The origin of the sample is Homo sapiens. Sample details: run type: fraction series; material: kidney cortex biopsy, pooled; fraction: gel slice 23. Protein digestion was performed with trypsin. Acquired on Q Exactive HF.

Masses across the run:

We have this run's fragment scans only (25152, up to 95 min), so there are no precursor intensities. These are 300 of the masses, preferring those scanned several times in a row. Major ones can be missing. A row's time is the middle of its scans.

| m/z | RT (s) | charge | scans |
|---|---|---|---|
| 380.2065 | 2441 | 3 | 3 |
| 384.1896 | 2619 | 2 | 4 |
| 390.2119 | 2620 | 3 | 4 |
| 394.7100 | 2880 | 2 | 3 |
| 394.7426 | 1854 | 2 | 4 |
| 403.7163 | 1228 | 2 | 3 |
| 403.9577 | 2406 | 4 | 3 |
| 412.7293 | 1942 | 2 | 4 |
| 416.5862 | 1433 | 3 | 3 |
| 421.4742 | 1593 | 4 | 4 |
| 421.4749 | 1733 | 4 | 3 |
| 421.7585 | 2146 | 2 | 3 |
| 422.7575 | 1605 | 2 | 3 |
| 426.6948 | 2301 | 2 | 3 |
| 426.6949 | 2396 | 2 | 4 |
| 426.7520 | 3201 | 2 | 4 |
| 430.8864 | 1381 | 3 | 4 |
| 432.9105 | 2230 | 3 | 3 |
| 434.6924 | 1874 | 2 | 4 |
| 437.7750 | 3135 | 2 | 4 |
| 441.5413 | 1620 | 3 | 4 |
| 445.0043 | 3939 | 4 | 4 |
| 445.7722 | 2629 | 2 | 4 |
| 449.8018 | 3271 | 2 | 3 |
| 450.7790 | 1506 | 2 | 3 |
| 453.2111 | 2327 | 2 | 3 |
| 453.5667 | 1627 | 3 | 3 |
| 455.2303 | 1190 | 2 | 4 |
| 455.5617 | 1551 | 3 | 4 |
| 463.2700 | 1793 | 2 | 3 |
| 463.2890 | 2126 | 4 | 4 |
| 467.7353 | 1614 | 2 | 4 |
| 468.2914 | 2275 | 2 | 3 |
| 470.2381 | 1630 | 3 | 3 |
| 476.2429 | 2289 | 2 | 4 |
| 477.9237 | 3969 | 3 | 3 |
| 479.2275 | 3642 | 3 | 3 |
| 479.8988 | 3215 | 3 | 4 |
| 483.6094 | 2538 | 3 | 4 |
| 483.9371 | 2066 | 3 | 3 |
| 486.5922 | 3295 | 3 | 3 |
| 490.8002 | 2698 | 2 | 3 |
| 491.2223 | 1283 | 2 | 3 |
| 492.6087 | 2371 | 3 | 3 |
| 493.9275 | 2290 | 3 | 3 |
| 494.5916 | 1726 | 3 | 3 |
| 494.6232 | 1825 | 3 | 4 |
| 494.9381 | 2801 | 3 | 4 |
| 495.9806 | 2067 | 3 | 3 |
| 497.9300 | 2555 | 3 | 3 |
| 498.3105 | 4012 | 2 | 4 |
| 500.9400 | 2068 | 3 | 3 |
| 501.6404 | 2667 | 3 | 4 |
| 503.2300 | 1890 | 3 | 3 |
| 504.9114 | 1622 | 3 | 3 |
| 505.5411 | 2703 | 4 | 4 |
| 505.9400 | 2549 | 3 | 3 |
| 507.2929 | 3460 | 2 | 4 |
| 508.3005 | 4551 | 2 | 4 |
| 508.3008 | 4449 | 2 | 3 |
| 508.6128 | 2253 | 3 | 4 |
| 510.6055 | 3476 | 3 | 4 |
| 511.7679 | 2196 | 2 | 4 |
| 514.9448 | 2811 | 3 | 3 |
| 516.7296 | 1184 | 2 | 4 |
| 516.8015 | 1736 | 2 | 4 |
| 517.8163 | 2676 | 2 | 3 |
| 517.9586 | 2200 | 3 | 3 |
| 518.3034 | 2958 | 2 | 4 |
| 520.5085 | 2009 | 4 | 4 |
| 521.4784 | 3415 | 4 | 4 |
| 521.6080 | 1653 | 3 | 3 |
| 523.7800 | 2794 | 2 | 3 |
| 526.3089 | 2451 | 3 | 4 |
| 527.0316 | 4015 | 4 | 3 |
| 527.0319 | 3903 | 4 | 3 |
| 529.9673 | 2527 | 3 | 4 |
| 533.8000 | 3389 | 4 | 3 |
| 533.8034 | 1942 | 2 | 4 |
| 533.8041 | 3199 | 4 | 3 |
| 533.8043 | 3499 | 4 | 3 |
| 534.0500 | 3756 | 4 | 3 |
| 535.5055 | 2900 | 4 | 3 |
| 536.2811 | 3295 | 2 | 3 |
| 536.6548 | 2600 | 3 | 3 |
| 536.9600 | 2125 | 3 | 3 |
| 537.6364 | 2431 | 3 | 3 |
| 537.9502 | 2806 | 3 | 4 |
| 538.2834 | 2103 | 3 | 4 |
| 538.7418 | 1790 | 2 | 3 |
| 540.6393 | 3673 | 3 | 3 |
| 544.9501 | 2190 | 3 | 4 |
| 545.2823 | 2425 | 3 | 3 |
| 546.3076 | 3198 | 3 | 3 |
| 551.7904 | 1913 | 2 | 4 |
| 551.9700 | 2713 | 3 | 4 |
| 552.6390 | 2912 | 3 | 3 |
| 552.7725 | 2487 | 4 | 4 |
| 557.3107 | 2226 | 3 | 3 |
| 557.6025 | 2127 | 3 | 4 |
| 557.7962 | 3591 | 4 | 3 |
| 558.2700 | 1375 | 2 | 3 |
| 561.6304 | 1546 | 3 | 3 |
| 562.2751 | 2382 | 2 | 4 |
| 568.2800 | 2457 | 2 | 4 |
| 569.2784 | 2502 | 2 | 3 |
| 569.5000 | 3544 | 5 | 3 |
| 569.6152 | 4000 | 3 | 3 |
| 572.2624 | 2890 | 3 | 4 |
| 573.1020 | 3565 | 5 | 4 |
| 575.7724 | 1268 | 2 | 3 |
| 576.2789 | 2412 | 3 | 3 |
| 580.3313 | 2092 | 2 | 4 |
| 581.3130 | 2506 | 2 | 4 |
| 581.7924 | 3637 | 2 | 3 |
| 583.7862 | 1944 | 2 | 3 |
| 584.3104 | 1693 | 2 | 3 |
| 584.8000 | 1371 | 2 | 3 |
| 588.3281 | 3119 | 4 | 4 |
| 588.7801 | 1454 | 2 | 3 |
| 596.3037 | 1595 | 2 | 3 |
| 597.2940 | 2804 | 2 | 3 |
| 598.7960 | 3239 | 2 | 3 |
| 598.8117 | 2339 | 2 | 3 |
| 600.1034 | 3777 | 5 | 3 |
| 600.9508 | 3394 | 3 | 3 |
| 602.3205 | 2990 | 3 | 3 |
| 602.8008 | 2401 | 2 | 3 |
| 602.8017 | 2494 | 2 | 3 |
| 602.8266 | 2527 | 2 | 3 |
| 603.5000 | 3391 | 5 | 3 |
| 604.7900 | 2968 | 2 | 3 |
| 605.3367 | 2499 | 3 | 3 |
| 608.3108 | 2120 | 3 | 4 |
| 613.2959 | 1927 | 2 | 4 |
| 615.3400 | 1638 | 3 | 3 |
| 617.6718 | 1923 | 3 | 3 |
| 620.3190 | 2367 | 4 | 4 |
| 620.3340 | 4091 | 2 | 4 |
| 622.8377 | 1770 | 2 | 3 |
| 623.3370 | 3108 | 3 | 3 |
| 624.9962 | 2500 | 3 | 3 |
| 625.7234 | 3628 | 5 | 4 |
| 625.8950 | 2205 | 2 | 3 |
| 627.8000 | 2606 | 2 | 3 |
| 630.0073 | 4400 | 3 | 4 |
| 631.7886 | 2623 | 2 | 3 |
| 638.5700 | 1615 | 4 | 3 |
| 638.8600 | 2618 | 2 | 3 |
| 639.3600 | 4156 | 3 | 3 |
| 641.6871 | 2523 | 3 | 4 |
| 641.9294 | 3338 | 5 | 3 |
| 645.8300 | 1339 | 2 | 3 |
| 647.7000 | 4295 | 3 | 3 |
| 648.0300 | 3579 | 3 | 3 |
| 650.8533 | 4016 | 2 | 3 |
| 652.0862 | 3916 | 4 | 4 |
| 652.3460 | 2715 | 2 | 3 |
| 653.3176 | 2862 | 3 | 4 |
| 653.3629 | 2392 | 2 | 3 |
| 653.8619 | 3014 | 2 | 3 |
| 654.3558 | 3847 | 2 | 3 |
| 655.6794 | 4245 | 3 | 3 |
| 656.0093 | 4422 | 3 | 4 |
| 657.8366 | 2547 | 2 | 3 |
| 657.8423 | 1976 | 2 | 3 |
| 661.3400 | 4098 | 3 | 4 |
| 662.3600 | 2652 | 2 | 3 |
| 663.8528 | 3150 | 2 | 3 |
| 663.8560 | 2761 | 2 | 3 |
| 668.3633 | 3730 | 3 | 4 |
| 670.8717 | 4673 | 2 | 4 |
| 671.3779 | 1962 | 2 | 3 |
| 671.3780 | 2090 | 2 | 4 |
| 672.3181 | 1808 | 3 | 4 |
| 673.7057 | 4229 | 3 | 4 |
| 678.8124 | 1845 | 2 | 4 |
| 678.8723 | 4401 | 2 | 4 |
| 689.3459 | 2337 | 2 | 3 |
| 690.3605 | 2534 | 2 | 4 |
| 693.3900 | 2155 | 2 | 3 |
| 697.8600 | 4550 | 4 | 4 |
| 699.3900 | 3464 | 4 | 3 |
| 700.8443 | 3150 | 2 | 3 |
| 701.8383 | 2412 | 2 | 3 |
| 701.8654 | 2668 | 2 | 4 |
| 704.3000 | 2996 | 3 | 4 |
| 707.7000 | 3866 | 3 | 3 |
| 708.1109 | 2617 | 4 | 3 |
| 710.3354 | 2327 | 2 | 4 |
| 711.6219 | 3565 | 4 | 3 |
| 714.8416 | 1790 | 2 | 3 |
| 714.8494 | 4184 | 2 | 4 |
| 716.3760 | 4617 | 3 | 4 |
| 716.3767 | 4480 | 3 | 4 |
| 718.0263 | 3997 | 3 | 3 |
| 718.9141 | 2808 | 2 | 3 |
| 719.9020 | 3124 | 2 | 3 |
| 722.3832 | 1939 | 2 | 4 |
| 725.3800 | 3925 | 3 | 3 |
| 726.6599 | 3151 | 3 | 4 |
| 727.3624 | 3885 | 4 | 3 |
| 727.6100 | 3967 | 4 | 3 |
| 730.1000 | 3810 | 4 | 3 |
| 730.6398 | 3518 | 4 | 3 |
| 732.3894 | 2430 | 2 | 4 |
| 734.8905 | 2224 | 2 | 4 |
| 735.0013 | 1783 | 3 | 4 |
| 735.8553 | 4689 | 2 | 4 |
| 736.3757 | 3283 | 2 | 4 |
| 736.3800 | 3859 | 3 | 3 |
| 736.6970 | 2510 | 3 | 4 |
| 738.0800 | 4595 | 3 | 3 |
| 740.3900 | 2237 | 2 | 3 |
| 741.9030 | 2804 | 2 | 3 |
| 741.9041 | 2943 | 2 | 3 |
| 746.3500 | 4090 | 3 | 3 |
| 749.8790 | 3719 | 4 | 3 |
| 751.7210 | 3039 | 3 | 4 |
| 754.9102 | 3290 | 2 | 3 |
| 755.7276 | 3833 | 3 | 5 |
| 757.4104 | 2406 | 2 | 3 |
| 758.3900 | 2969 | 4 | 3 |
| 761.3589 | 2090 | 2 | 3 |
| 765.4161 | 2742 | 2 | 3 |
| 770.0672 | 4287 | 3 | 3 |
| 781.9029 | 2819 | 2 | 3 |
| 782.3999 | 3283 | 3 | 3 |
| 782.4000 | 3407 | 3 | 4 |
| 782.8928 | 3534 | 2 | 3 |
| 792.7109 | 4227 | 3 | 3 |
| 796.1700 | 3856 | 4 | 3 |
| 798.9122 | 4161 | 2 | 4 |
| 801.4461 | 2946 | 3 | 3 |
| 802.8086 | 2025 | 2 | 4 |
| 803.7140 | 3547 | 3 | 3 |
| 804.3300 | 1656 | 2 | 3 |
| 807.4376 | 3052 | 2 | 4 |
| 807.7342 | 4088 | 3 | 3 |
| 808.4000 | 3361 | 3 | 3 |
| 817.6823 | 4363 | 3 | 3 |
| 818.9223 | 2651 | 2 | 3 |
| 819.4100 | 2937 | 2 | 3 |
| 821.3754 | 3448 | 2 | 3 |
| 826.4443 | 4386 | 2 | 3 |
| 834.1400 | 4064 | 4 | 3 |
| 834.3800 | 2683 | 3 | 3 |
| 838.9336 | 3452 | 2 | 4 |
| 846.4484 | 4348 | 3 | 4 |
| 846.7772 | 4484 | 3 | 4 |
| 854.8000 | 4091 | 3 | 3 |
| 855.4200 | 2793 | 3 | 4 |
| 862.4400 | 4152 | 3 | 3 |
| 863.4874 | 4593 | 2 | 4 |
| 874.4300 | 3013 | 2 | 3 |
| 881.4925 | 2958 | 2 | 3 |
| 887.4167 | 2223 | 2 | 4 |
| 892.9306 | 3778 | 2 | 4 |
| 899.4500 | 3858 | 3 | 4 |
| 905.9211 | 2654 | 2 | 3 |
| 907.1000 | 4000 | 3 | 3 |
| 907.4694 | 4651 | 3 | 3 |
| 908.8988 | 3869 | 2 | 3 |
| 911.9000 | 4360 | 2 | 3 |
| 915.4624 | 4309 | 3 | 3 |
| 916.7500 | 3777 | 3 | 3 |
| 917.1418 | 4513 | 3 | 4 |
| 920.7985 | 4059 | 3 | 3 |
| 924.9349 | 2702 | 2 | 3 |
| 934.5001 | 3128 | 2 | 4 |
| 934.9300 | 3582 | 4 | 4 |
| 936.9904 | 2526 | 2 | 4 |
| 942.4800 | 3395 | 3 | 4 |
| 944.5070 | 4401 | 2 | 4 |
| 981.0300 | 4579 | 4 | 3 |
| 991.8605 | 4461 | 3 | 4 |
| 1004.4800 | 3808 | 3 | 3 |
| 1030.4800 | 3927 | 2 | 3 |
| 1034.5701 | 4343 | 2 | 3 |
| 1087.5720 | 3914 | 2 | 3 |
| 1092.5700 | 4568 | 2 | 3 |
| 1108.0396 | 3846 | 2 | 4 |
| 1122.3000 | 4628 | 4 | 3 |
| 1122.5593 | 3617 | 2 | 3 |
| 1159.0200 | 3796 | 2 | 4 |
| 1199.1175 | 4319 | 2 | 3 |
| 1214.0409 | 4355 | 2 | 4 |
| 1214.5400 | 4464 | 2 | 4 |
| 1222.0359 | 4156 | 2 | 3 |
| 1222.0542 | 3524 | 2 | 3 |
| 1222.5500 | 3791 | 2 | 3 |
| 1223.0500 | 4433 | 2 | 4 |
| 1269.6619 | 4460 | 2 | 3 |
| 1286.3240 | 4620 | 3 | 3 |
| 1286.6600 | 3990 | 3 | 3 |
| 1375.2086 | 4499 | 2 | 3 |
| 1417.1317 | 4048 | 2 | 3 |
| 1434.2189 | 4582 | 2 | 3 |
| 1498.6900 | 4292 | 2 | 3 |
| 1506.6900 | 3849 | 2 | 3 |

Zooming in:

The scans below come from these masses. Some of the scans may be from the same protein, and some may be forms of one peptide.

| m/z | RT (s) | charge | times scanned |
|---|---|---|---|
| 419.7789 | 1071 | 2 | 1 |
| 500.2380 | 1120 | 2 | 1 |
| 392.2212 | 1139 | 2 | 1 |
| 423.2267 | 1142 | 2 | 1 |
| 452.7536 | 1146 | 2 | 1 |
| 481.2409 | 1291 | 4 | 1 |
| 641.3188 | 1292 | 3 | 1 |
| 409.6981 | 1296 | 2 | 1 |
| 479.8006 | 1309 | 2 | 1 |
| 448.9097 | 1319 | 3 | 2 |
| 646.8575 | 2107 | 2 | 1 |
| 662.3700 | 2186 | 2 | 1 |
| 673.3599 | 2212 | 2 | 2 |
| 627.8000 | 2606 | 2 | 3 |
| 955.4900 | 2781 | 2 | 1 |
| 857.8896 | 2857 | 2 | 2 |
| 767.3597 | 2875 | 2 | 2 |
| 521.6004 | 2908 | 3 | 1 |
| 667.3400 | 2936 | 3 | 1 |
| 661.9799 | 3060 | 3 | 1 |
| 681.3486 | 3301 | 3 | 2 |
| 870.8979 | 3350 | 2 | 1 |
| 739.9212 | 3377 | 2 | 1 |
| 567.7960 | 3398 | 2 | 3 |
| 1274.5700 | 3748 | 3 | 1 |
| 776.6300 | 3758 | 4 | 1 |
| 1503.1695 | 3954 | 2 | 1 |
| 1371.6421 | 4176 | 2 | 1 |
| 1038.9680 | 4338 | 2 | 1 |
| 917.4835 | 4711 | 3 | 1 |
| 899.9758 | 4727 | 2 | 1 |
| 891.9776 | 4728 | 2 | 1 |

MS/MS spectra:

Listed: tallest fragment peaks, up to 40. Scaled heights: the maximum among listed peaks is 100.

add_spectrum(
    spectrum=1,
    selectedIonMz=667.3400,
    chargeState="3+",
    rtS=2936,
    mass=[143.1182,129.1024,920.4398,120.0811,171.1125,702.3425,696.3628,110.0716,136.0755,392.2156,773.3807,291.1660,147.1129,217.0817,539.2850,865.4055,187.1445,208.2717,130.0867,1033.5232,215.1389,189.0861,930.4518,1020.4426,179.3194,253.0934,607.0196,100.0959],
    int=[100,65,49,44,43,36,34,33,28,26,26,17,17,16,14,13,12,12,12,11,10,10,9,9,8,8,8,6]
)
Fragment ions: 147.1129 y1, 291.1660 y3, 392.2156 y4, 539.2850 y5, 702.3425 y6, 773.3807 y7, 920.4398 y8, 1033.5232 y9, 171.1125 b2, 865.4055 b8, 129.1024 y1-H2O, 130.0867 y1-NH3, 143.1182 a2, 187.1445 TI-CO internal, 215.1389 TI internal, 253.0934 HN(deam) internal, 110.0716 Imm-H, 120.0811 Imm-F, 136.0755 Imm-Y
Proposed peptide: AVEQHN(deam)GKTIFAYFTGSK picked at isotope +1
Confidence: medium
Alternative assignments: AVEQHNGKTIFAYFTGSK picked at isotope +2, very low

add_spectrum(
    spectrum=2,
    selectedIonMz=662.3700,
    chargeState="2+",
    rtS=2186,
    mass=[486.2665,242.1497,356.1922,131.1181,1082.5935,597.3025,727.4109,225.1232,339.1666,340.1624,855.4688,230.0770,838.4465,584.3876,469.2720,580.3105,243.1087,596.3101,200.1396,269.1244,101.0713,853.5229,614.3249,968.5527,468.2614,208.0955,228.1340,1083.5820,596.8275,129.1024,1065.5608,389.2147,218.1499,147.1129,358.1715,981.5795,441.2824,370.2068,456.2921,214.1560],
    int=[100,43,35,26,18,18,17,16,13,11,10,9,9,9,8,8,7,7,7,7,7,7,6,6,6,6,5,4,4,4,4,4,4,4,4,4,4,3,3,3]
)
Fragment ions: 147.1129 y1, 218.1499 y2, 389.2147 y4, 486.2665 y5, 614.3249 y6, 727.4109 y7, 855.4688 y8, 968.5527 y9, 1082.5935 y10, 242.1497 b2, 356.1922 b3, 469.2720 b4, 129.1024 y1-H2O, 200.1396 y2-H2O, 597.3025 y6-NH3, 838.4465 y8-NH3, 1065.5608 y10-NH3, 225.1232 b2-NH3, 339.1666 b3-NH3, 580.3105 b5-NH3, 214.1560 a2, 441.2824 a4, 228.1340 NL internal, 243.1087 QN internal, 269.1244 PGN internal, 340.1624 PGNA internal, 370.2068 QLQ internal, 101.0713 Imm-Q
Proposed peptide: LQNLQLQPGNAK
Confidence: high
Alternative assignments: none

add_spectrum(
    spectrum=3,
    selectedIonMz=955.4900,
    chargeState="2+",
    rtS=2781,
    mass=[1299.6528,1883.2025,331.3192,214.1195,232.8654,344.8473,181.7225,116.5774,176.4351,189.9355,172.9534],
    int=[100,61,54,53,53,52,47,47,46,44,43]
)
Fragment ions: 1299.6528 y11, 214.1195 b3
Proposed peptide: AAAPGGLASSC(cam)GRRGVHQR picked at isotope +2
Confidence: low
Alternative assignments: none

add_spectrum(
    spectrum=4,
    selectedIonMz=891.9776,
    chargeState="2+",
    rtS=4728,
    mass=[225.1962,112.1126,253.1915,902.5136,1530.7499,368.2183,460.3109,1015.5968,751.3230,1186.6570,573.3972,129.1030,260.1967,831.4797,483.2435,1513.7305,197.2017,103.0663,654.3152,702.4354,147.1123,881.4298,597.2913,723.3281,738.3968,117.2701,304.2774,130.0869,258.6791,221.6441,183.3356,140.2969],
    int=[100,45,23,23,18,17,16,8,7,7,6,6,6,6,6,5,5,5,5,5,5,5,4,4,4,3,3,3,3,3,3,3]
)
Fragment ions: 147.1123 y1, 260.1967 y2, 460.3109 y4, 573.3972 y5, 702.4354 y6, 831.4797 y7, 902.5136 y8, 1015.5968 y9, 1186.6570 y11, 1530.7499 y14, 253.1915 b2, 368.2183 b3, 483.2435 b4, 597.2913 b5, 654.3152 b6, 881.4298 b8, 129.1030 y1-H2O, 130.0869 y1-NH3, 1513.7305 y14-NH3, 751.3230 b7-NH3, 112.1126 a1, 225.1962 a2
Proposed peptide: (+26)-LLDDNGNIAEELSILK
Confidence: medium
Alternative assignments: none

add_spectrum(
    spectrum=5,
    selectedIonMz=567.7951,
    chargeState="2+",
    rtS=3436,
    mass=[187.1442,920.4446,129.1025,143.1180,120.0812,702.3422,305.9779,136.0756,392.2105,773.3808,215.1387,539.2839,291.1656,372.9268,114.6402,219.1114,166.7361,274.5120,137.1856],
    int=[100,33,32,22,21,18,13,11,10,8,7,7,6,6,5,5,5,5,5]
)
Fragment ions: 291.1656 y3, 392.2105 y4, 539.2839 y5, 702.3422 y6, 773.3808 y7, 920.4446 y8, 215.1387 b2, 129.1025 y1-H2O, 187.1442 a2, 219.1114 FA internal, 120.0812 Imm-F, 136.0756 Imm-Y
Proposed peptide: TIFAYFTGSK
Confidence: high
Alternative assignments: none

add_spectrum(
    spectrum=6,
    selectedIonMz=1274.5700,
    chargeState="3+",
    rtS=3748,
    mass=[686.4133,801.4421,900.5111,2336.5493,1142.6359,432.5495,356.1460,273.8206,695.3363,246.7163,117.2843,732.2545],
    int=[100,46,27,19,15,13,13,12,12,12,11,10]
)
Fragment ions: 686.4133 y6, 801.4421 y7, 900.5111 y8, 1142.6359 y10, 356.1460 PEE internal
Proposed peptide: GLEDEQKM(ox)LTESGDPEEEEEEEEELVDPLTTVR picked at isotope +1
Confidence: low
Alternative assignments: none

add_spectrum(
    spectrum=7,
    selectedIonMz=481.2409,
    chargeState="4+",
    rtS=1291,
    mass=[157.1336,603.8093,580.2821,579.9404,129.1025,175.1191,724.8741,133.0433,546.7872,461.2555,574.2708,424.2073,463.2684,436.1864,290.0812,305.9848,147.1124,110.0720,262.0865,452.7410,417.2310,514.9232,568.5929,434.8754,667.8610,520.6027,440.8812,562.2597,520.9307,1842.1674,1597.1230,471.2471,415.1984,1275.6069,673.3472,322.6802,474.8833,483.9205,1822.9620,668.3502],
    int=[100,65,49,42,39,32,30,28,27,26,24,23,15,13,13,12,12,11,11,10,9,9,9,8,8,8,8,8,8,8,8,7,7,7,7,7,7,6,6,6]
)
Fragment ions: 175.1191 y1, 461.2555 y7^2, 546.7872 y9^2, 603.8093 y10^2, 667.8610 y11^2, 724.8741 y12^2, 579.9404 y14^3, 452.7410 y7-NH3^2, 157.1336 a2, 262.0865 C(cam)E-CO internal, 290.0812 C(cam)E internal, 110.0720 Imm-H, 133.0433 Imm-C(cam)
Proposed peptide: AIC(cam)ENKNGNPHRENLR
Confidence: fairly high
Alternative assignments: none

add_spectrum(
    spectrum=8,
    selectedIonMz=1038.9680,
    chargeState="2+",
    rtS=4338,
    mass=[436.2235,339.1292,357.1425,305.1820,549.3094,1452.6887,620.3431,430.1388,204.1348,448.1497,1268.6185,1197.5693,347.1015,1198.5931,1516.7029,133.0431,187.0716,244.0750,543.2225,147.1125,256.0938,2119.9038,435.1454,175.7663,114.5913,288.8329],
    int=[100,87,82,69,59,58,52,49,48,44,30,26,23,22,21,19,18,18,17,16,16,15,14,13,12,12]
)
Fragment ions: 147.1125 y1, 204.1348 y2, 305.1820 y3, 436.2235 y4, 549.3094 y5, 620.3431 y6, 1268.6185 y12, 1516.7029 y14, 187.0716 b2, 347.1015 b3, 448.1497 b4, 430.1388 b4-H2O, 543.2225 b5-H2O, 133.0431 Imm-C(cam)
Proposed peptide: ADC(cam)TITM(ox)ADSDFLALMTGK
Confidence: high
Alternative assignments: none

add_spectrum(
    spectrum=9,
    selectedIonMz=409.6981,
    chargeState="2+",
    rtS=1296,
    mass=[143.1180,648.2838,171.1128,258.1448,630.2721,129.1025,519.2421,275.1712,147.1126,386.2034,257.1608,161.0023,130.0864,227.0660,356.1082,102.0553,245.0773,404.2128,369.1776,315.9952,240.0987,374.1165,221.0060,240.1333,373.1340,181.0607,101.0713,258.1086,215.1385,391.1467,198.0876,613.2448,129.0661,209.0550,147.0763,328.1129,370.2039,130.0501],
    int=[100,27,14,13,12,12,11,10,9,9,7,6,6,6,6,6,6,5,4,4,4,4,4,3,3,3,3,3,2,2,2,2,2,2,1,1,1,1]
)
Fragment ions: 147.1126 y1, 275.1712 y2, 404.2128 y3, 519.2421 y4, 648.2838 y5, 171.1128 b2, 129.1025 y1-H2O, 130.0864 y1-NH3, 257.1608 y2-H2O, 258.1448 y2-NH3, 386.2034 y3-H2O, 630.2721 y5-H2O, 143.1180 a2, 227.0660 ED-H2O internal, 240.0987 EQ-H2O internal, 245.0773 ED internal, 258.1086 EQ internal, 356.1082 EDE-H2O internal, 373.1340 DEQ internal, 374.1165 EDE internal, 101.0713 Imm-Q, 102.0553 Imm-E
Proposed peptide: GLEDEQK
Confidence: high
Alternative assignments: none

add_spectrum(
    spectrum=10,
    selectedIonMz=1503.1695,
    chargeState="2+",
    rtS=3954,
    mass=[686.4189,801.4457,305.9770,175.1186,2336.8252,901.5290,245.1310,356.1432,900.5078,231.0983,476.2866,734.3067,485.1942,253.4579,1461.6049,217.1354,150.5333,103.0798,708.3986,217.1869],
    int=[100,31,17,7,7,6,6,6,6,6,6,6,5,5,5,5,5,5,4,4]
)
Fragment ions: 175.1186 y1, 476.2866 y4, 686.4189 y6, 801.4457 y7, 900.5078 y8, 245.1310 b2, 734.3067 b7, 217.1354 a2, 231.0983 TE internal, 356.1432 PEE internal
Proposed peptide: MLTESGDPEEEEEEEEELVDPLTTVR
Confidence: fairly high
Alternative assignments: none

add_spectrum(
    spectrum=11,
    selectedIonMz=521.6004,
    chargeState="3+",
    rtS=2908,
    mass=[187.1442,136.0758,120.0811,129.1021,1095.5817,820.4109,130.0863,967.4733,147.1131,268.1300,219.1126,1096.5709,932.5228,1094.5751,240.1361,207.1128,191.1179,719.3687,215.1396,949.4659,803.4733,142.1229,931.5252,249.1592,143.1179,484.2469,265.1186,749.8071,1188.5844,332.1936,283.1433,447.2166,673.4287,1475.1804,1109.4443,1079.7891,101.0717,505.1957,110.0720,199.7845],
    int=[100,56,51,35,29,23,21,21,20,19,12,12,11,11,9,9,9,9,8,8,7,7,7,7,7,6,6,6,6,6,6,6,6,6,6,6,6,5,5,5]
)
Relative to scan 5, this peptide measures about 428.20 Da heavier. Recurring here: that scan's b2. Shifted by that mass: that scan's y3 to 719.3687 (y8 here), y4 to 820.4109 (y9 here).
Fragment ions: 147.1131 y1, 332.1936 y4, 447.2166 y5, 719.3687 y8, 820.4109 y9, 484.2469 y10^2, 215.1396 b2, 129.1021 y1-H2O, 130.0863 y1-NH3, 187.1442 a2, 191.1179 FA-CO internal, 219.1126 FA internal, 120.0811 Imm-F, 136.0758 Imm-Y
Proposed peptide: TIFAYFTGSKDAGGK
Confidence: high
Alternative assignments: none

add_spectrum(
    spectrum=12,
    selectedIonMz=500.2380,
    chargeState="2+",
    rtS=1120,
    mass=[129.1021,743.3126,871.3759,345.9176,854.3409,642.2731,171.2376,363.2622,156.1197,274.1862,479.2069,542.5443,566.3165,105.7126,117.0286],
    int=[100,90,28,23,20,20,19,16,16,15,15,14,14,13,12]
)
Fragment ions: 479.2069 y4, 642.2731 y5, 743.3126 y6, 871.3759 y7, 854.3409 y7-NH3
Proposed peptide: KQTYGSC(cam)R
Confidence: high
Alternative assignments: none

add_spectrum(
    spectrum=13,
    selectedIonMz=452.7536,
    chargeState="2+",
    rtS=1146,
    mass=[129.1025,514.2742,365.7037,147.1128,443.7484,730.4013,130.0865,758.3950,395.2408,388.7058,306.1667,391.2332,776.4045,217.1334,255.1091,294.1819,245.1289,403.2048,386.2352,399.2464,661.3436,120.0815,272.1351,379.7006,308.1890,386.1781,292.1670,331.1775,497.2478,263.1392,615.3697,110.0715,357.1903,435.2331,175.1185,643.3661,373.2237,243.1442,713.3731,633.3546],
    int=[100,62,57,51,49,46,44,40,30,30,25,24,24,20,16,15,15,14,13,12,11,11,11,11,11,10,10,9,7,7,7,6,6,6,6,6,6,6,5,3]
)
Fragment ions: 147.1128 y1, 294.1819 y2, 391.2332 y3, 395.2408 y6^2, 272.1351 b2, 386.1781 b3, 514.2742 b4, 306.1667 b5^2, 758.3950 b6, 379.7006 b6^2, 129.1025 y1-H2O, 130.0865 y1-NH3, 373.2237 y3-H2O, 255.1091 b2-NH3, 497.2478 b4-NH3, 730.4013 a6, 443.7484 parent-H2O^2, 217.1334 PF-CO internal, 243.1442 NK internal, 245.1289 PF internal, 399.2464 RNK internal, 120.0815 Imm-F
Proposed peptide: DRNKPFK
Confidence: high
Alternative assignments: none

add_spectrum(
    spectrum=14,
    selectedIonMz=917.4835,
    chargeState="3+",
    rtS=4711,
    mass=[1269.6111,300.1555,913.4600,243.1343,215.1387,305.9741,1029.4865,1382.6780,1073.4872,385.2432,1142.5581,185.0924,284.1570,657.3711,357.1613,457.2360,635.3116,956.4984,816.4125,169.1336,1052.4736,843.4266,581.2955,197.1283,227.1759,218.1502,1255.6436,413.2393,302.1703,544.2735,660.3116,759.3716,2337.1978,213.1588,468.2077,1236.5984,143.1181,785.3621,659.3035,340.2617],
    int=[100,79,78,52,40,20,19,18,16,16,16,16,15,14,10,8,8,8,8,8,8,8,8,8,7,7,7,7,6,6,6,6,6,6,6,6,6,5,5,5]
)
Fragment ions: 218.1502 y2, 816.4125 y7, 913.4600 y8, 457.2360 y8^2, 1073.4872 y9, 1269.6111 y11, 635.3116 y11^2, 1382.6780 y12, 243.1343 b2, 300.1555 b3, 413.2393 b4, 1029.4865 b10, 1142.5581 b11, 1255.6436 b12, 581.2955 b6-H2O, 215.1387 a2, 385.2432 a4, 169.1336 PV-CO internal, 197.1283 PV internal, 227.1759 IL internal, 340.2617 ILL internal, 357.1613 PVC(cam) internal
Proposed peptide: IEGIADLGEMILLLPVC(cam)PPEEKDAK
Confidence: high
Alternative assignments: none

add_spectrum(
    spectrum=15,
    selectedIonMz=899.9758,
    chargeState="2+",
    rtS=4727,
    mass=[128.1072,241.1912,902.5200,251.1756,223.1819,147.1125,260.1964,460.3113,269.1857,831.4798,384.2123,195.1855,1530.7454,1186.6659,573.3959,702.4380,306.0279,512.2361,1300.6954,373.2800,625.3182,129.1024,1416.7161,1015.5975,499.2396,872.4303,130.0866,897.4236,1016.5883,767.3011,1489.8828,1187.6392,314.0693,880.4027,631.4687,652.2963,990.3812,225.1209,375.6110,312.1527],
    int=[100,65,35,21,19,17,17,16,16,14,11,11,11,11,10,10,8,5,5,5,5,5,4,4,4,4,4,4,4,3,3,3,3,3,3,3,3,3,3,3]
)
Fragment ions: 147.1125 y1, 260.1964 y2, 373.2800 y3, 460.3113 y4, 573.3959 y5, 702.4380 y6, 831.4798 y7, 902.5200 y8, 1015.5975 y9, 1186.6659 y11, 269.1857 b2, 384.2123 b3, 499.2396 b4, 897.4236 b8, 129.1024 y1-H2O, 130.0866 y1-NH3, 251.1756 b2-H2O, 652.2963 b6-H2O, 880.4027 b8-NH3, 128.1072 a1, 241.1912 a2
Proposed peptide: (ac)-LLDDNGNIAEELSILK
Confidence: medium
Alternative assignments: none

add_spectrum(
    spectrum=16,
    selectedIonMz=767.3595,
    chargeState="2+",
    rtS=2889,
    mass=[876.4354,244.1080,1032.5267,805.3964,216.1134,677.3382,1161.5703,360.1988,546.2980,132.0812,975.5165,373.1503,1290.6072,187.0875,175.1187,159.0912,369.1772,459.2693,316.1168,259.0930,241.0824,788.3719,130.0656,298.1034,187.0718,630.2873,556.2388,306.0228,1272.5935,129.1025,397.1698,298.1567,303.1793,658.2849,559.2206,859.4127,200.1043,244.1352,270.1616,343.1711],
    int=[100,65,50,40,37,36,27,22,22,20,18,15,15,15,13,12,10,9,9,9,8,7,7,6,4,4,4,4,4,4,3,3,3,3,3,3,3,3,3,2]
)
Fragment ions: 175.1187 y1, 303.1793 y2, 360.1988 y3, 459.2693 y4, 546.2980 y5, 677.3382 y6, 805.3964 y7, 876.4354 y8, 975.5165 y9, 1032.5267 y10, 1161.5703 y11, 1290.6072 y12, 244.1080 b2, 373.1503 b3, 559.2206 b5, 658.2849 b6, 343.1711 y3-NH3, 788.3719 y7-NH3, 859.4127 y8-NH3, 1272.5935 y12-H2O, 216.1134 a2, 630.2873 a6, 187.0718 EG internal, 200.1043 AQ internal, 241.0824 EE-H2O internal, 259.0930 EE internal, 159.0912 Imm-W
Proposed peptide: GWEEGVAQMSVGQR
Confidence: high
Alternative assignments: none

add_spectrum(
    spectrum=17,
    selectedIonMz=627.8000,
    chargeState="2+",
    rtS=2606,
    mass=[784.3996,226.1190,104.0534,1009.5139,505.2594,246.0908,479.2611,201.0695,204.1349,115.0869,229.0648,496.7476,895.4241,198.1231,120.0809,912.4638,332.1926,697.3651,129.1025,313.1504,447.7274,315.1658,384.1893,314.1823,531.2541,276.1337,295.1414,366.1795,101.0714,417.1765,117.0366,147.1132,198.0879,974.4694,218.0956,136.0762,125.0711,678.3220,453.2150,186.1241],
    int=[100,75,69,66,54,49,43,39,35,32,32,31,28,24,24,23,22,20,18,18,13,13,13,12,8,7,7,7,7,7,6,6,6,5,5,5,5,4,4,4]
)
Fragment ions: 147.1132 y1, 204.1349 y2, 332.1926 y3, 479.2611 y4, 697.3651 y6, 784.3996 y7, 912.4638 y8, 1009.5139 y9, 505.2594 y9^2, 246.0908 b2, 129.1025 y1-H2O, 186.1241 y2-H2O, 314.1823 y3-H2O, 315.1658 y3-NH3, 384.1893 y7-NH3^2, 895.4241 y8-NH3, 447.7274 y8-H2O^2, 496.7476 y9-NH3^2, 229.0648 b2-NH3, 218.0956 a2, 198.1231 PQ-CO internal, 226.1190 PQ internal, 276.1337 FQ internal, 295.1414 PQS-H2O internal, 313.1504 PQS internal, 366.1795 AFF internal, 453.2150 SAFF internal, 531.2541 PQSAF internal, 678.3220 PQSAFF internal, 101.0714 Imm-Q, 104.0534 Imm-M, 120.0809 Imm-F
Proposed peptide: MNPQSAFFQGK
Confidence: high
Alternative assignments: none

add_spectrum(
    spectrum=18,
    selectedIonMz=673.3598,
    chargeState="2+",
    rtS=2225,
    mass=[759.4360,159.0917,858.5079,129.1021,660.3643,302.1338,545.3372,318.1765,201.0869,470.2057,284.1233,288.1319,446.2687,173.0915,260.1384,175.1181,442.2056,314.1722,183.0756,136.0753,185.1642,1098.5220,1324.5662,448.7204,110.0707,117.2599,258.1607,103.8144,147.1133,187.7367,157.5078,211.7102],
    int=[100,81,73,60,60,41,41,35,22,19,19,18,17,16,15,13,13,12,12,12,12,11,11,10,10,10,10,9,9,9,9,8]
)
Fragment ions: 147.1133 y1, 318.1765 y3, 446.2687 y4, 545.3372 y5, 660.3643 y6, 759.4360 y7, 858.5079 y8, 201.0869 b2, 302.1338 b3, 129.1021 y1-H2O, 183.0756 b2-H2O, 284.1233 b3-H2O, 470.2057 b4-H2O, 173.0915 a2, 260.1384 TW-CO internal, 288.1319 TW internal, 314.1722 VVD internal, 159.0917 Imm-W
Proposed peptide: EATWVVDVKNGK
Confidence: high
Alternative assignments: none

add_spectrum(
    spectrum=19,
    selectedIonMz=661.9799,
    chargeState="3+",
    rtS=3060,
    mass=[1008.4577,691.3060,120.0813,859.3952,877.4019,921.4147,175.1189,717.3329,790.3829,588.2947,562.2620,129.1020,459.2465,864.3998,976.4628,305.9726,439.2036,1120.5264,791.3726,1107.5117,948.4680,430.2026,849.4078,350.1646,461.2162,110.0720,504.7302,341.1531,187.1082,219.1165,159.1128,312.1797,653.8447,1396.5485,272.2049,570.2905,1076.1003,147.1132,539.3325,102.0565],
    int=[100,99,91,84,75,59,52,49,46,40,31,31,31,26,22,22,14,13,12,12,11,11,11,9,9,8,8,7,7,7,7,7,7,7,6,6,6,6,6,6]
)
Fragment ions: 175.1189 y1, 312.1797 y2, 459.2465 y3, 588.2947 y4, 717.3329 y5, 864.3998 y6, 921.4147 y7, 461.2162 y7^2, 1008.4577 y8, 504.7302 y8^2, 1107.5117 y9, 562.2620 b4, 691.3060 b5, 790.3829 b6, 877.4019 b7, 439.2036 b7^2, 976.4628 b8, 1120.5264 b10, 350.1646 y5-H2O^2, 859.3952 b7-H2O, 430.2026 b7-H2O^2, 849.4078 a7, 159.1128 VS-CO internal, 187.1082 VS internal, 102.0565 Imm-E, 110.0720 Imm-H, 120.0813 Imm-F
Proposed peptide: (ac)-ARYEEVSVSGFEEFHR
Confidence: high
Alternative assignments: none

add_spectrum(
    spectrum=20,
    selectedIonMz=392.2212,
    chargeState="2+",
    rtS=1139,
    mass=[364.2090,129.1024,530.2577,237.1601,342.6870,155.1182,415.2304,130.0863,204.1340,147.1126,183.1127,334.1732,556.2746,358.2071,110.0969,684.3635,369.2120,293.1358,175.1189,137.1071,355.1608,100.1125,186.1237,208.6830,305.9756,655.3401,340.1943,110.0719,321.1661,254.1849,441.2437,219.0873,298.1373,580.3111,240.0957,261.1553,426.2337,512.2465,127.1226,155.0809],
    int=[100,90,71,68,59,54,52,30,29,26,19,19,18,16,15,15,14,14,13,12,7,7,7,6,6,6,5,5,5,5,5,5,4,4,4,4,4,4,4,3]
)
Fragment ions: nothing assigned
Proposed peptide: no confident match

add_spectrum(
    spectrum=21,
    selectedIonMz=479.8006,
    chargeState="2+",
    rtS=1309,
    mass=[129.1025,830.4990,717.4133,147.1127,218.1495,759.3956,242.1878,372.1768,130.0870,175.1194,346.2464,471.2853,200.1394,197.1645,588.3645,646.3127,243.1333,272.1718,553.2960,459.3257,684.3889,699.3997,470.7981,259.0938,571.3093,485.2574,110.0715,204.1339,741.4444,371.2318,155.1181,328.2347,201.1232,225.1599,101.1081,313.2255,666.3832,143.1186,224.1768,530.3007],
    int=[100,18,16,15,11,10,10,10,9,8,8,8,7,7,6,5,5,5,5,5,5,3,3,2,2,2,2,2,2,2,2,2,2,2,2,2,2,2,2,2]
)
Fragment ions: 147.1127 y1, 218.1495 y2, 346.2464 y3, 459.3257 y4, 588.3645 y5, 717.4133 y6, 830.4990 y7, 242.1878 b2, 371.2318 b3, 741.4444 b6, 129.1025 y1-H2O, 130.0870 y1-NH3, 200.1394 y2-H2O, 201.1232 y2-NH3, 328.2347 y3-H2O, 699.3997 y6-H2O, 224.1768 b2-H2O, 225.1599 b2-NH3, 101.1081 a1, 470.7981 parent-H2O^2, 471.2853 parent-NH3^2, 313.2255 LKA internal, 372.1768 LEE internal, 485.2574 LEEL internal
Proposed peptide: KLEELKAK
Confidence: high
Alternative assignments: none

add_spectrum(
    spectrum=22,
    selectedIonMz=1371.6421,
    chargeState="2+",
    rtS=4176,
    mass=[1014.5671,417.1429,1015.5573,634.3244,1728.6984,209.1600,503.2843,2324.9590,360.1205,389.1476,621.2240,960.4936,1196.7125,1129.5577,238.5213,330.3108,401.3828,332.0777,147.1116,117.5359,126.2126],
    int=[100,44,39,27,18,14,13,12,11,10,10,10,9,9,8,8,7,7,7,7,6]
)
Fragment ions: 147.1116 y1, 503.2843 y4, 634.3244 y5, 1014.5671 y9, 960.4936 y19^2, 360.1205 b3, 417.1429 b4, 621.2240 b6, 1728.6984 b18, 389.1476 a4
Proposed peptide: (ac)-MEGGFGSDFGGSGSGKLDPGLIMEQVK
Confidence: fairly high
Alternative assignments: none

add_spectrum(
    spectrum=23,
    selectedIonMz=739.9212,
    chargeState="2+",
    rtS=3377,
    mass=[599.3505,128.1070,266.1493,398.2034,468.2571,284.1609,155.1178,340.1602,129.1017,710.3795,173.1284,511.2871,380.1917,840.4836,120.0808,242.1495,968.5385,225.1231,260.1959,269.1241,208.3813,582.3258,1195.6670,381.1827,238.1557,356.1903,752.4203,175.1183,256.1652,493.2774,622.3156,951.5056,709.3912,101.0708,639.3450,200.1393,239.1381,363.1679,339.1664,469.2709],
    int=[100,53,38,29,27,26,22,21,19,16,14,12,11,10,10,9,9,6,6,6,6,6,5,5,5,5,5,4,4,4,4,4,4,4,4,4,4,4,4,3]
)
Fragment ions: 260.1959 y2, 599.3505 y6, 840.4836 y8, 968.5385 y9, 1195.6670 y11, 284.1609 b2, 398.2034 b3, 511.2871 b4, 639.3450 b5, 752.4203 b6, 582.3258 y6-NH3, 710.3795 y7-NH3, 266.1493 b2-H2O, 380.1917 b3-H2O, 381.1827 b3-NH3, 493.2774 b4-H2O, 622.3156 b5-NH3, 128.1070 a1, 256.1652 a2, 200.1393 AK internal, 242.1495 LQ internal, 269.1241 PGN internal, 340.1602 PGNA internal, 356.1903 QNL internal, 468.2571 PGNAK internal, 101.0708 Imm-Q
Proposed peptide: (ac)-LQNLQLQPGNAKL
Confidence: medium
Alternative assignments: none

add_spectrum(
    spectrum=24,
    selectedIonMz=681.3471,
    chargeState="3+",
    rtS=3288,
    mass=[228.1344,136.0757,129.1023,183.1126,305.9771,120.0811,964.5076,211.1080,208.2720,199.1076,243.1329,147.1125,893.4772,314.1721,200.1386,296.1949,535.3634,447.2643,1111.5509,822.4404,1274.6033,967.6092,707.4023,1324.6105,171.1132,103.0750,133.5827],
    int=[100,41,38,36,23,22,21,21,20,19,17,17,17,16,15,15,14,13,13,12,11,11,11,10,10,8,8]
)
Fragment ions: 147.1125 y1, 535.3634 y4, 707.4023 y6, 822.4404 y7, 893.4772 y8, 964.5076 y9, 1111.5509 y10, 1274.6033 y11, 228.1344 b2, 129.1023 y1-H2O, 211.1080 b2-NH3, 200.1386 a2, 243.1329 LE internal, 314.1721 LEA internal, 120.0811 Imm-F, 136.0757 Imm-Y
Proposed peptide: LNLEAINYM(ox)AADGDFKIK
Confidence: high
Alternative assignments: none

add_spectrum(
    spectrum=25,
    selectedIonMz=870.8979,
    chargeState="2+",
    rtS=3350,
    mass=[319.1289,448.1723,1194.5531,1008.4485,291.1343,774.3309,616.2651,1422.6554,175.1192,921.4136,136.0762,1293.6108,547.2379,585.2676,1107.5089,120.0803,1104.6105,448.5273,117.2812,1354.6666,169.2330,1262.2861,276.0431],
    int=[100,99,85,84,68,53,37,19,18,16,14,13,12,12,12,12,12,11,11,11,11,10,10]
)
Relative to scan 19, this peptide measures about 243.14 Da lighter. The peaks in common include that scan's y1, y7, y8 and y9. Moved by the same mass: scan 19's b4 to 319.1289 (b2 here), b5 to 448.1723 (b3 here), b6 to 547.2379 (b4 here).
Fragment ions: 175.1192 y1, 921.4136 y7, 1008.4485 y8, 1107.5089 y9, 1194.5531 y10, 1293.6108 y11, 1422.6554 y12, 319.1289 b2, 448.1723 b3, 547.2379 b4, 616.2651 b5-H2O, 291.1343 a2, 120.0803 Imm-F, 136.0762 Imm-Y
Proposed peptide: (+26)-YEEVSVSGFEEFHR
Confidence: fairly high
Alternative assignments: none

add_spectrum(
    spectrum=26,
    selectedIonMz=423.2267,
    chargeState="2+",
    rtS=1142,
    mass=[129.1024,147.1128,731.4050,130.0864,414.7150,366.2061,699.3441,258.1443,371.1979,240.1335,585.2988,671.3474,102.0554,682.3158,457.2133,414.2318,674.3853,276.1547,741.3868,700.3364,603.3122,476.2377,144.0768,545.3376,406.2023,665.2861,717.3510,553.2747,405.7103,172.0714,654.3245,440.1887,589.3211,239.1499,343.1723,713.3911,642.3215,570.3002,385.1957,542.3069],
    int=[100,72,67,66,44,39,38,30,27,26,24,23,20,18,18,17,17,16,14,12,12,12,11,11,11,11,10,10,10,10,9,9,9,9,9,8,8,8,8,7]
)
Fragment ions: 147.1128 y1, 276.1547 y2, 545.3376 y4, 674.3853 y5, 731.4050 y6, 366.2061 y6^2, 172.0714 b2, 457.2133 b4, 570.3002 b5, 699.3441 b6, 129.1024 y1-H2O, 130.0864 y1-NH3, 258.1443 y2-H2O, 713.3911 y6-H2O, 440.1887 b4-NH3, 553.2747 b5-NH3, 682.3158 b6-NH3, 144.0768 a2, 542.3069 a5, 671.3474 a6, 414.7150 parent-NH3^2, 343.1723 GER internal, 102.0554 Imm-E
Proposed peptide: NGERIEK
Confidence: high
Alternative assignments: none

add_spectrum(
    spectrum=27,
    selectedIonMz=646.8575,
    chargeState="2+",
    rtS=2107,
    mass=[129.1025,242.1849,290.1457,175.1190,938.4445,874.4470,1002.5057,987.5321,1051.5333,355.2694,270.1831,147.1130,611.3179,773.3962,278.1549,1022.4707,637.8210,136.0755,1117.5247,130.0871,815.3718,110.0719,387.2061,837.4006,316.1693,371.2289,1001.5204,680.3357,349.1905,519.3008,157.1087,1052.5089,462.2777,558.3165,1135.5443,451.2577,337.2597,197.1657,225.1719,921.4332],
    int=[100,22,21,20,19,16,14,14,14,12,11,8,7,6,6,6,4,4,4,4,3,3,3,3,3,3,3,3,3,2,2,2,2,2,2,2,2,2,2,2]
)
Fragment ions: 147.1130 y1, 278.1549 y2, 349.1905 y3, 462.2777 y4, 519.3008 y5, 837.4006 y8, 938.4445 y9, 1051.5333 y10, 242.1849 b2, 355.2694 b3, 129.1025 y1-H2O, 130.0871 y1-NH3, 773.3962 y8-CH4SO, 874.4470 y9-CH4SO, 921.4332 y9-NH3, 987.5321 y10-CH4SO, 337.2597 b3-H2O, 316.1693 LAM internal
Proposed peptide: LKITGNM(ox)GLAMK
Confidence: high
Alternative assignments: none

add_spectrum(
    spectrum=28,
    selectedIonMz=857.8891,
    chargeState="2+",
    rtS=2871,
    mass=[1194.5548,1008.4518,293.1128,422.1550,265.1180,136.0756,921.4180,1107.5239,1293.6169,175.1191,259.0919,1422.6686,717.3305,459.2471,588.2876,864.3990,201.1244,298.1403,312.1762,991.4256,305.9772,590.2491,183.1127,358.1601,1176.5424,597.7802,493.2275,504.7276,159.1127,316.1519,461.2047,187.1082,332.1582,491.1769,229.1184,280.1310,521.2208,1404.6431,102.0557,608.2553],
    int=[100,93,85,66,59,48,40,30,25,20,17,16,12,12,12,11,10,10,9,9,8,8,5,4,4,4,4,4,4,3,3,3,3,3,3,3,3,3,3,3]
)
Compared with scan 25, this peptide measures about 26.02 Da lighter. Recurring here: scan 25's y1, y7, y8, y9, y10, y11 and y12. Shifted by that mass: that scan's b2 to 293.1128, b3 to 422.1550, b4 to 521.2208.
Fragment ions: 175.1191 y1, 312.1762 y2, 459.2471 y3, 588.2876 y4, 717.3305 y5, 864.3990 y6, 921.4180 y7, 1008.4518 y8, 504.7276 y8^2, 1107.5239 y9, 1194.5548 y10, 597.7802 y10^2, 1293.6169 y11, 1422.6686 y12, 293.1128 b2, 422.1550 b3, 521.2208 b4, 608.2553 b5, 991.4256 y8-NH3, 1176.5424 y10-H2O, 1404.6431 y12-H2O, 590.2491 b5-H2O, 265.1180 a2, 493.2275 a4, 159.1127 VS-CO internal, 187.1082 VS internal, 201.1244 EV-CO internal, 229.1184 EV internal, 259.0919 EE internal, 298.1403 EVS-H2O internal, 316.1519 EVS internal, 358.1601 EEV internal, 102.0557 Imm-E, 136.0756 Imm-Y
Proposed peptide: YEEVSVSGFEEFHR
Confidence: high
Alternative assignments: none

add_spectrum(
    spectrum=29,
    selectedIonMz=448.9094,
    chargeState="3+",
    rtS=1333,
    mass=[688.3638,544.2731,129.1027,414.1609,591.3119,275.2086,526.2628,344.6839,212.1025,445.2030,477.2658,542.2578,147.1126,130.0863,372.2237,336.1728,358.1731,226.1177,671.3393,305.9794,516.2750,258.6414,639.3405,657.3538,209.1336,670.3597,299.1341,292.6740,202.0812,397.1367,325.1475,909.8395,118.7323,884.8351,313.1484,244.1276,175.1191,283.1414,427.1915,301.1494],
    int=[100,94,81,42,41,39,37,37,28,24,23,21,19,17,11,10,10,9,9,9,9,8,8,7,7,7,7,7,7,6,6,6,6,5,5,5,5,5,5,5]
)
Fragment ions: 147.1126 y1, 275.2086 y2, 477.2658 y4, 591.3119 y5, 688.3638 y6, 344.6839 y6^2, 301.1494 b3, 358.1731 b4, 445.2030 b5, 544.2731 b6, 657.3538 b7, 129.1027 y1-H2O, 130.0863 y1-NH3, 372.2237 y3-H2O, 670.3597 y6-H2O, 671.3393 y6-NH3, 336.1728 y6-NH3^2, 283.1414 b3-H2O, 427.1915 b5-H2O, 526.2628 b6-H2O, 639.3405 b7-H2O, 516.2750 a6, 202.0812 NS internal, 212.1025 PN internal, 244.1276 DK internal, 299.1341 PNS internal, 414.1609 PNSD internal, 542.2578 PNSDK internal
Proposed peptide: N(deam)GKGSVLPNSDKK
Confidence: high
Alternative assignments: none

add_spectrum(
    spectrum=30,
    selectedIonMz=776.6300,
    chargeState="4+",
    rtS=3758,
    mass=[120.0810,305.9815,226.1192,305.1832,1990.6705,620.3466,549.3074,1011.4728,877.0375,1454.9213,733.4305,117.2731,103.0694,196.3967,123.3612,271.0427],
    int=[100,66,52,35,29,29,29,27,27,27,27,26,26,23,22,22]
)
Fragment ions: 305.1832 y3, 549.3074 y5, 620.3466 y6, 733.4305 y7, 226.1192 b3-H2O, 120.0810 Imm-F
Proposed peptide: GSVLPNSDKKADC(cam)TITM(ox)ADSDFLALMTGK picked at isotope +1
Confidence: low
Alternative assignments: GSVLPN(deam)SDKKADC(cam)TITM(ox)ADSDFLALMTGK, very low

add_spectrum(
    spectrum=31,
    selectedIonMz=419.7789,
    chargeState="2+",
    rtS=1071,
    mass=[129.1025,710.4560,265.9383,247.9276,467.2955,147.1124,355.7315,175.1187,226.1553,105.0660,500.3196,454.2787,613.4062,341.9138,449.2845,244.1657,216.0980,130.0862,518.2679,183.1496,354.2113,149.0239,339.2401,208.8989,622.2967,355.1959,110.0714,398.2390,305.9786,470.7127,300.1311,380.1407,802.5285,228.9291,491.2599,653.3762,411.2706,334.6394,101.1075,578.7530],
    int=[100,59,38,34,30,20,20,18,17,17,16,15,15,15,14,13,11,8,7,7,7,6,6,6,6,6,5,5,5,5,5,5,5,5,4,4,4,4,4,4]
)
Fragment ions: 147.1124 y1, 244.1657 y2, 500.3196 y4, 613.4062 y5, 710.4560 y6, 355.7315 y6^2, 226.1553 b2, 339.2401 b3, 129.1025 y1-H2O, 130.0862 y1-NH3, 354.2113 y3-H2O, 355.1959 y3-NH3, 101.1075 a1, 411.2706 parent-NH3^2, 467.2955 PLKQ internal
Proposed peptide: KPLKQPK
Confidence: high
Alternative assignments: none

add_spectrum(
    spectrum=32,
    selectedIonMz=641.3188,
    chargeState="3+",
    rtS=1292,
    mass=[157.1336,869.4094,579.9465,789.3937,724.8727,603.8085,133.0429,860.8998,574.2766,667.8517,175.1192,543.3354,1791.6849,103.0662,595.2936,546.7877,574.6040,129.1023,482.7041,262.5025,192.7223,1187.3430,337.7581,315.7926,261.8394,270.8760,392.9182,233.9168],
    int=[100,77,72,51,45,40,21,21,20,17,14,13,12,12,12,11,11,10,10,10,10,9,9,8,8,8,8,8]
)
The same neutral mass as scan 7, in a different charge state and at about the same time. Shared peaks include that scan's y1, y9^2, y10^2, y11^2 and y12^2.
Fragment ions: 175.1192 y1, 546.7877 y9^2, 603.8085 y10^2, 667.8517 y11^2, 724.8727 y12^2, 789.3937 y13^2, 869.4094 y14^2, 595.2936 y10-NH3^2, 860.8998 y14-NH3^2, 157.1336 a2, 133.0429 Imm-C(cam)
Proposed peptide: AIC(cam)ENKNGNPHRENLR
Confidence: fairly high
Alternative assignments: none

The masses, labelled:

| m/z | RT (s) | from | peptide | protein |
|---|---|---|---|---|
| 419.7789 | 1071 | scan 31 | KPLKQPK | TMA7 |
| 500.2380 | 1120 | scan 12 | KQTYGSC(cam)R | LACTB |
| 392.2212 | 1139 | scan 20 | unknown | - |
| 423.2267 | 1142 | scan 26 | NGERIEK | B2M |
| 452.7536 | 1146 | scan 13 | DRNKPFK | FKBP1A (or a close relative) |
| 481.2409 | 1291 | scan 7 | AIC(cam)ENKNGNPHRENLR | ANG |
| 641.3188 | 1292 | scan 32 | AIC(cam)ENKNGNPHRENLR | ANG |
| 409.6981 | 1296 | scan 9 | GLEDEQK | UQCRH (or a close relative) |
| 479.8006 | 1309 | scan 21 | KLEELKAK | TMA7 (or a close relative) |
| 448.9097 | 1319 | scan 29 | N(deam)GKGSVLPNSDKK | SCP2 |
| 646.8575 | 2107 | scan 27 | LKITGNM(ox)GLAMK | SCP2 |
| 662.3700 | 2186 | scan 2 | LQNLQLQPGNAK | SCP2 |
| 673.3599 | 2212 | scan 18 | EATWVVDVKNGK | SCP2 |
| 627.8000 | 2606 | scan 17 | MNPQSAFFQGK | SCP2 |
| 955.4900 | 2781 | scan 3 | AAAPGGLASSC(cam)GRRGVHQR picked at isotope +2 (uncertain) | LACTB, if the peptide is right |
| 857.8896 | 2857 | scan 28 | YEEVSVSGFEEFHR | TXNDC17 |
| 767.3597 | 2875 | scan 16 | GWEEGVAQMSVGQR | FKBP1A |
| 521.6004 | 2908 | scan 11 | TIFAYFTGSKDAGGK | TXNDC17 |
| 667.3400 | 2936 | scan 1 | AVEQHN(deam)GKTIFAYFTGSK picked at isotope +1 (uncertain) | TXNDC17 |
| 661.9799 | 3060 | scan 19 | (ac)-ARYEEVSVSGFEEFHR | TXNDC17 |
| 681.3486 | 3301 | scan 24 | LNLEAINYM(ox)AADGDFKIK | LGALS1 |
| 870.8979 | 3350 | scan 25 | (+26)-YEEVSVSGFEEFHR | TXNDC17 |
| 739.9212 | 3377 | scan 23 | (ac)-LQNLQLQPGNAKL (uncertain) | SCP2, if the peptide is right |
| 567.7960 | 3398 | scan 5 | TIFAYFTGSK | TXNDC17 |
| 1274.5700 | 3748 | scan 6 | GLEDEQKM(ox)LTESGDPEEEEEEEEELVDPLTTVR picked at isotope +1 (uncertain) | UQCRH (or a close relative), if the peptide is right |
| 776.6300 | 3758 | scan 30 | GSVLPNSDKKADC(cam)TITM(ox)ADSDFLALMTGK picked at isotope +1 (uncertain) | SCP2, if the peptide is right |
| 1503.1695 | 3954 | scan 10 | MLTESGDPEEEEEEEEELVDPLTTVR | UQCRH (or a close relative) |
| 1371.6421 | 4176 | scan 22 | (ac)-MEGGFGSDFGGSGSGKLDPGLIMEQVK | TIMM13 |
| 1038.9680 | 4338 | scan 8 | ADC(cam)TITM(ox)ADSDFLALMTGK | SCP2 |
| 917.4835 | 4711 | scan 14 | IEGIADLGEMILLLPVC(cam)PPEEKDAK | GSTA1 |
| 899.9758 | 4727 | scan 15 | (ac)-LLDDNGNIAEELSILK (uncertain) | SELENOF, if the peptide is right |
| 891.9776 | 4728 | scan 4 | (+26)-LLDDNGNIAEELSILK (uncertain) | SELENOF, if the peptide is right |

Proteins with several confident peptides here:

- Scans 1, 5, 11, 19, 25 and 28: 5 peptides of Thioredoxin domain-containing protein 17 (TXNDC17, Q9BRA2). These scans cover residues 2-40 of its 123 residues.
- Scans 2, 8, 17, 18, 27 and 29: 6 peptides of Sterol carrier protein 2 (SCP2, P22307). These scans cover residues 471-546 of its 547 residues. Scans 23 and 30 may belong here too.
- Scans 9 and 10: 2 peptides of Cytochrome b-c1 complex subunit 6, mitochondrial (UQCRH, P07919). These scans cover residues 2-34 of its 91 residues. Each could also come from a close relative. Scan 6 may belong here too.
- Scans 13 and 16: 2 peptides of Peptidyl-prolyl cis-trans isomerase FKBP1A (FKBP1A, P62942). These scans cover residues 42-48 and 59-72 of its 108 residues. 1 of the peptides could also come from a close relative.
- Scans 21 and 31: 2 peptides of Translation machinery-associated protein 7 (TMA7, Q9Y2S6). These scans cover residues 10-16 and 39-46 of its 64 residues. 1 of the peptides could also come from a close relative.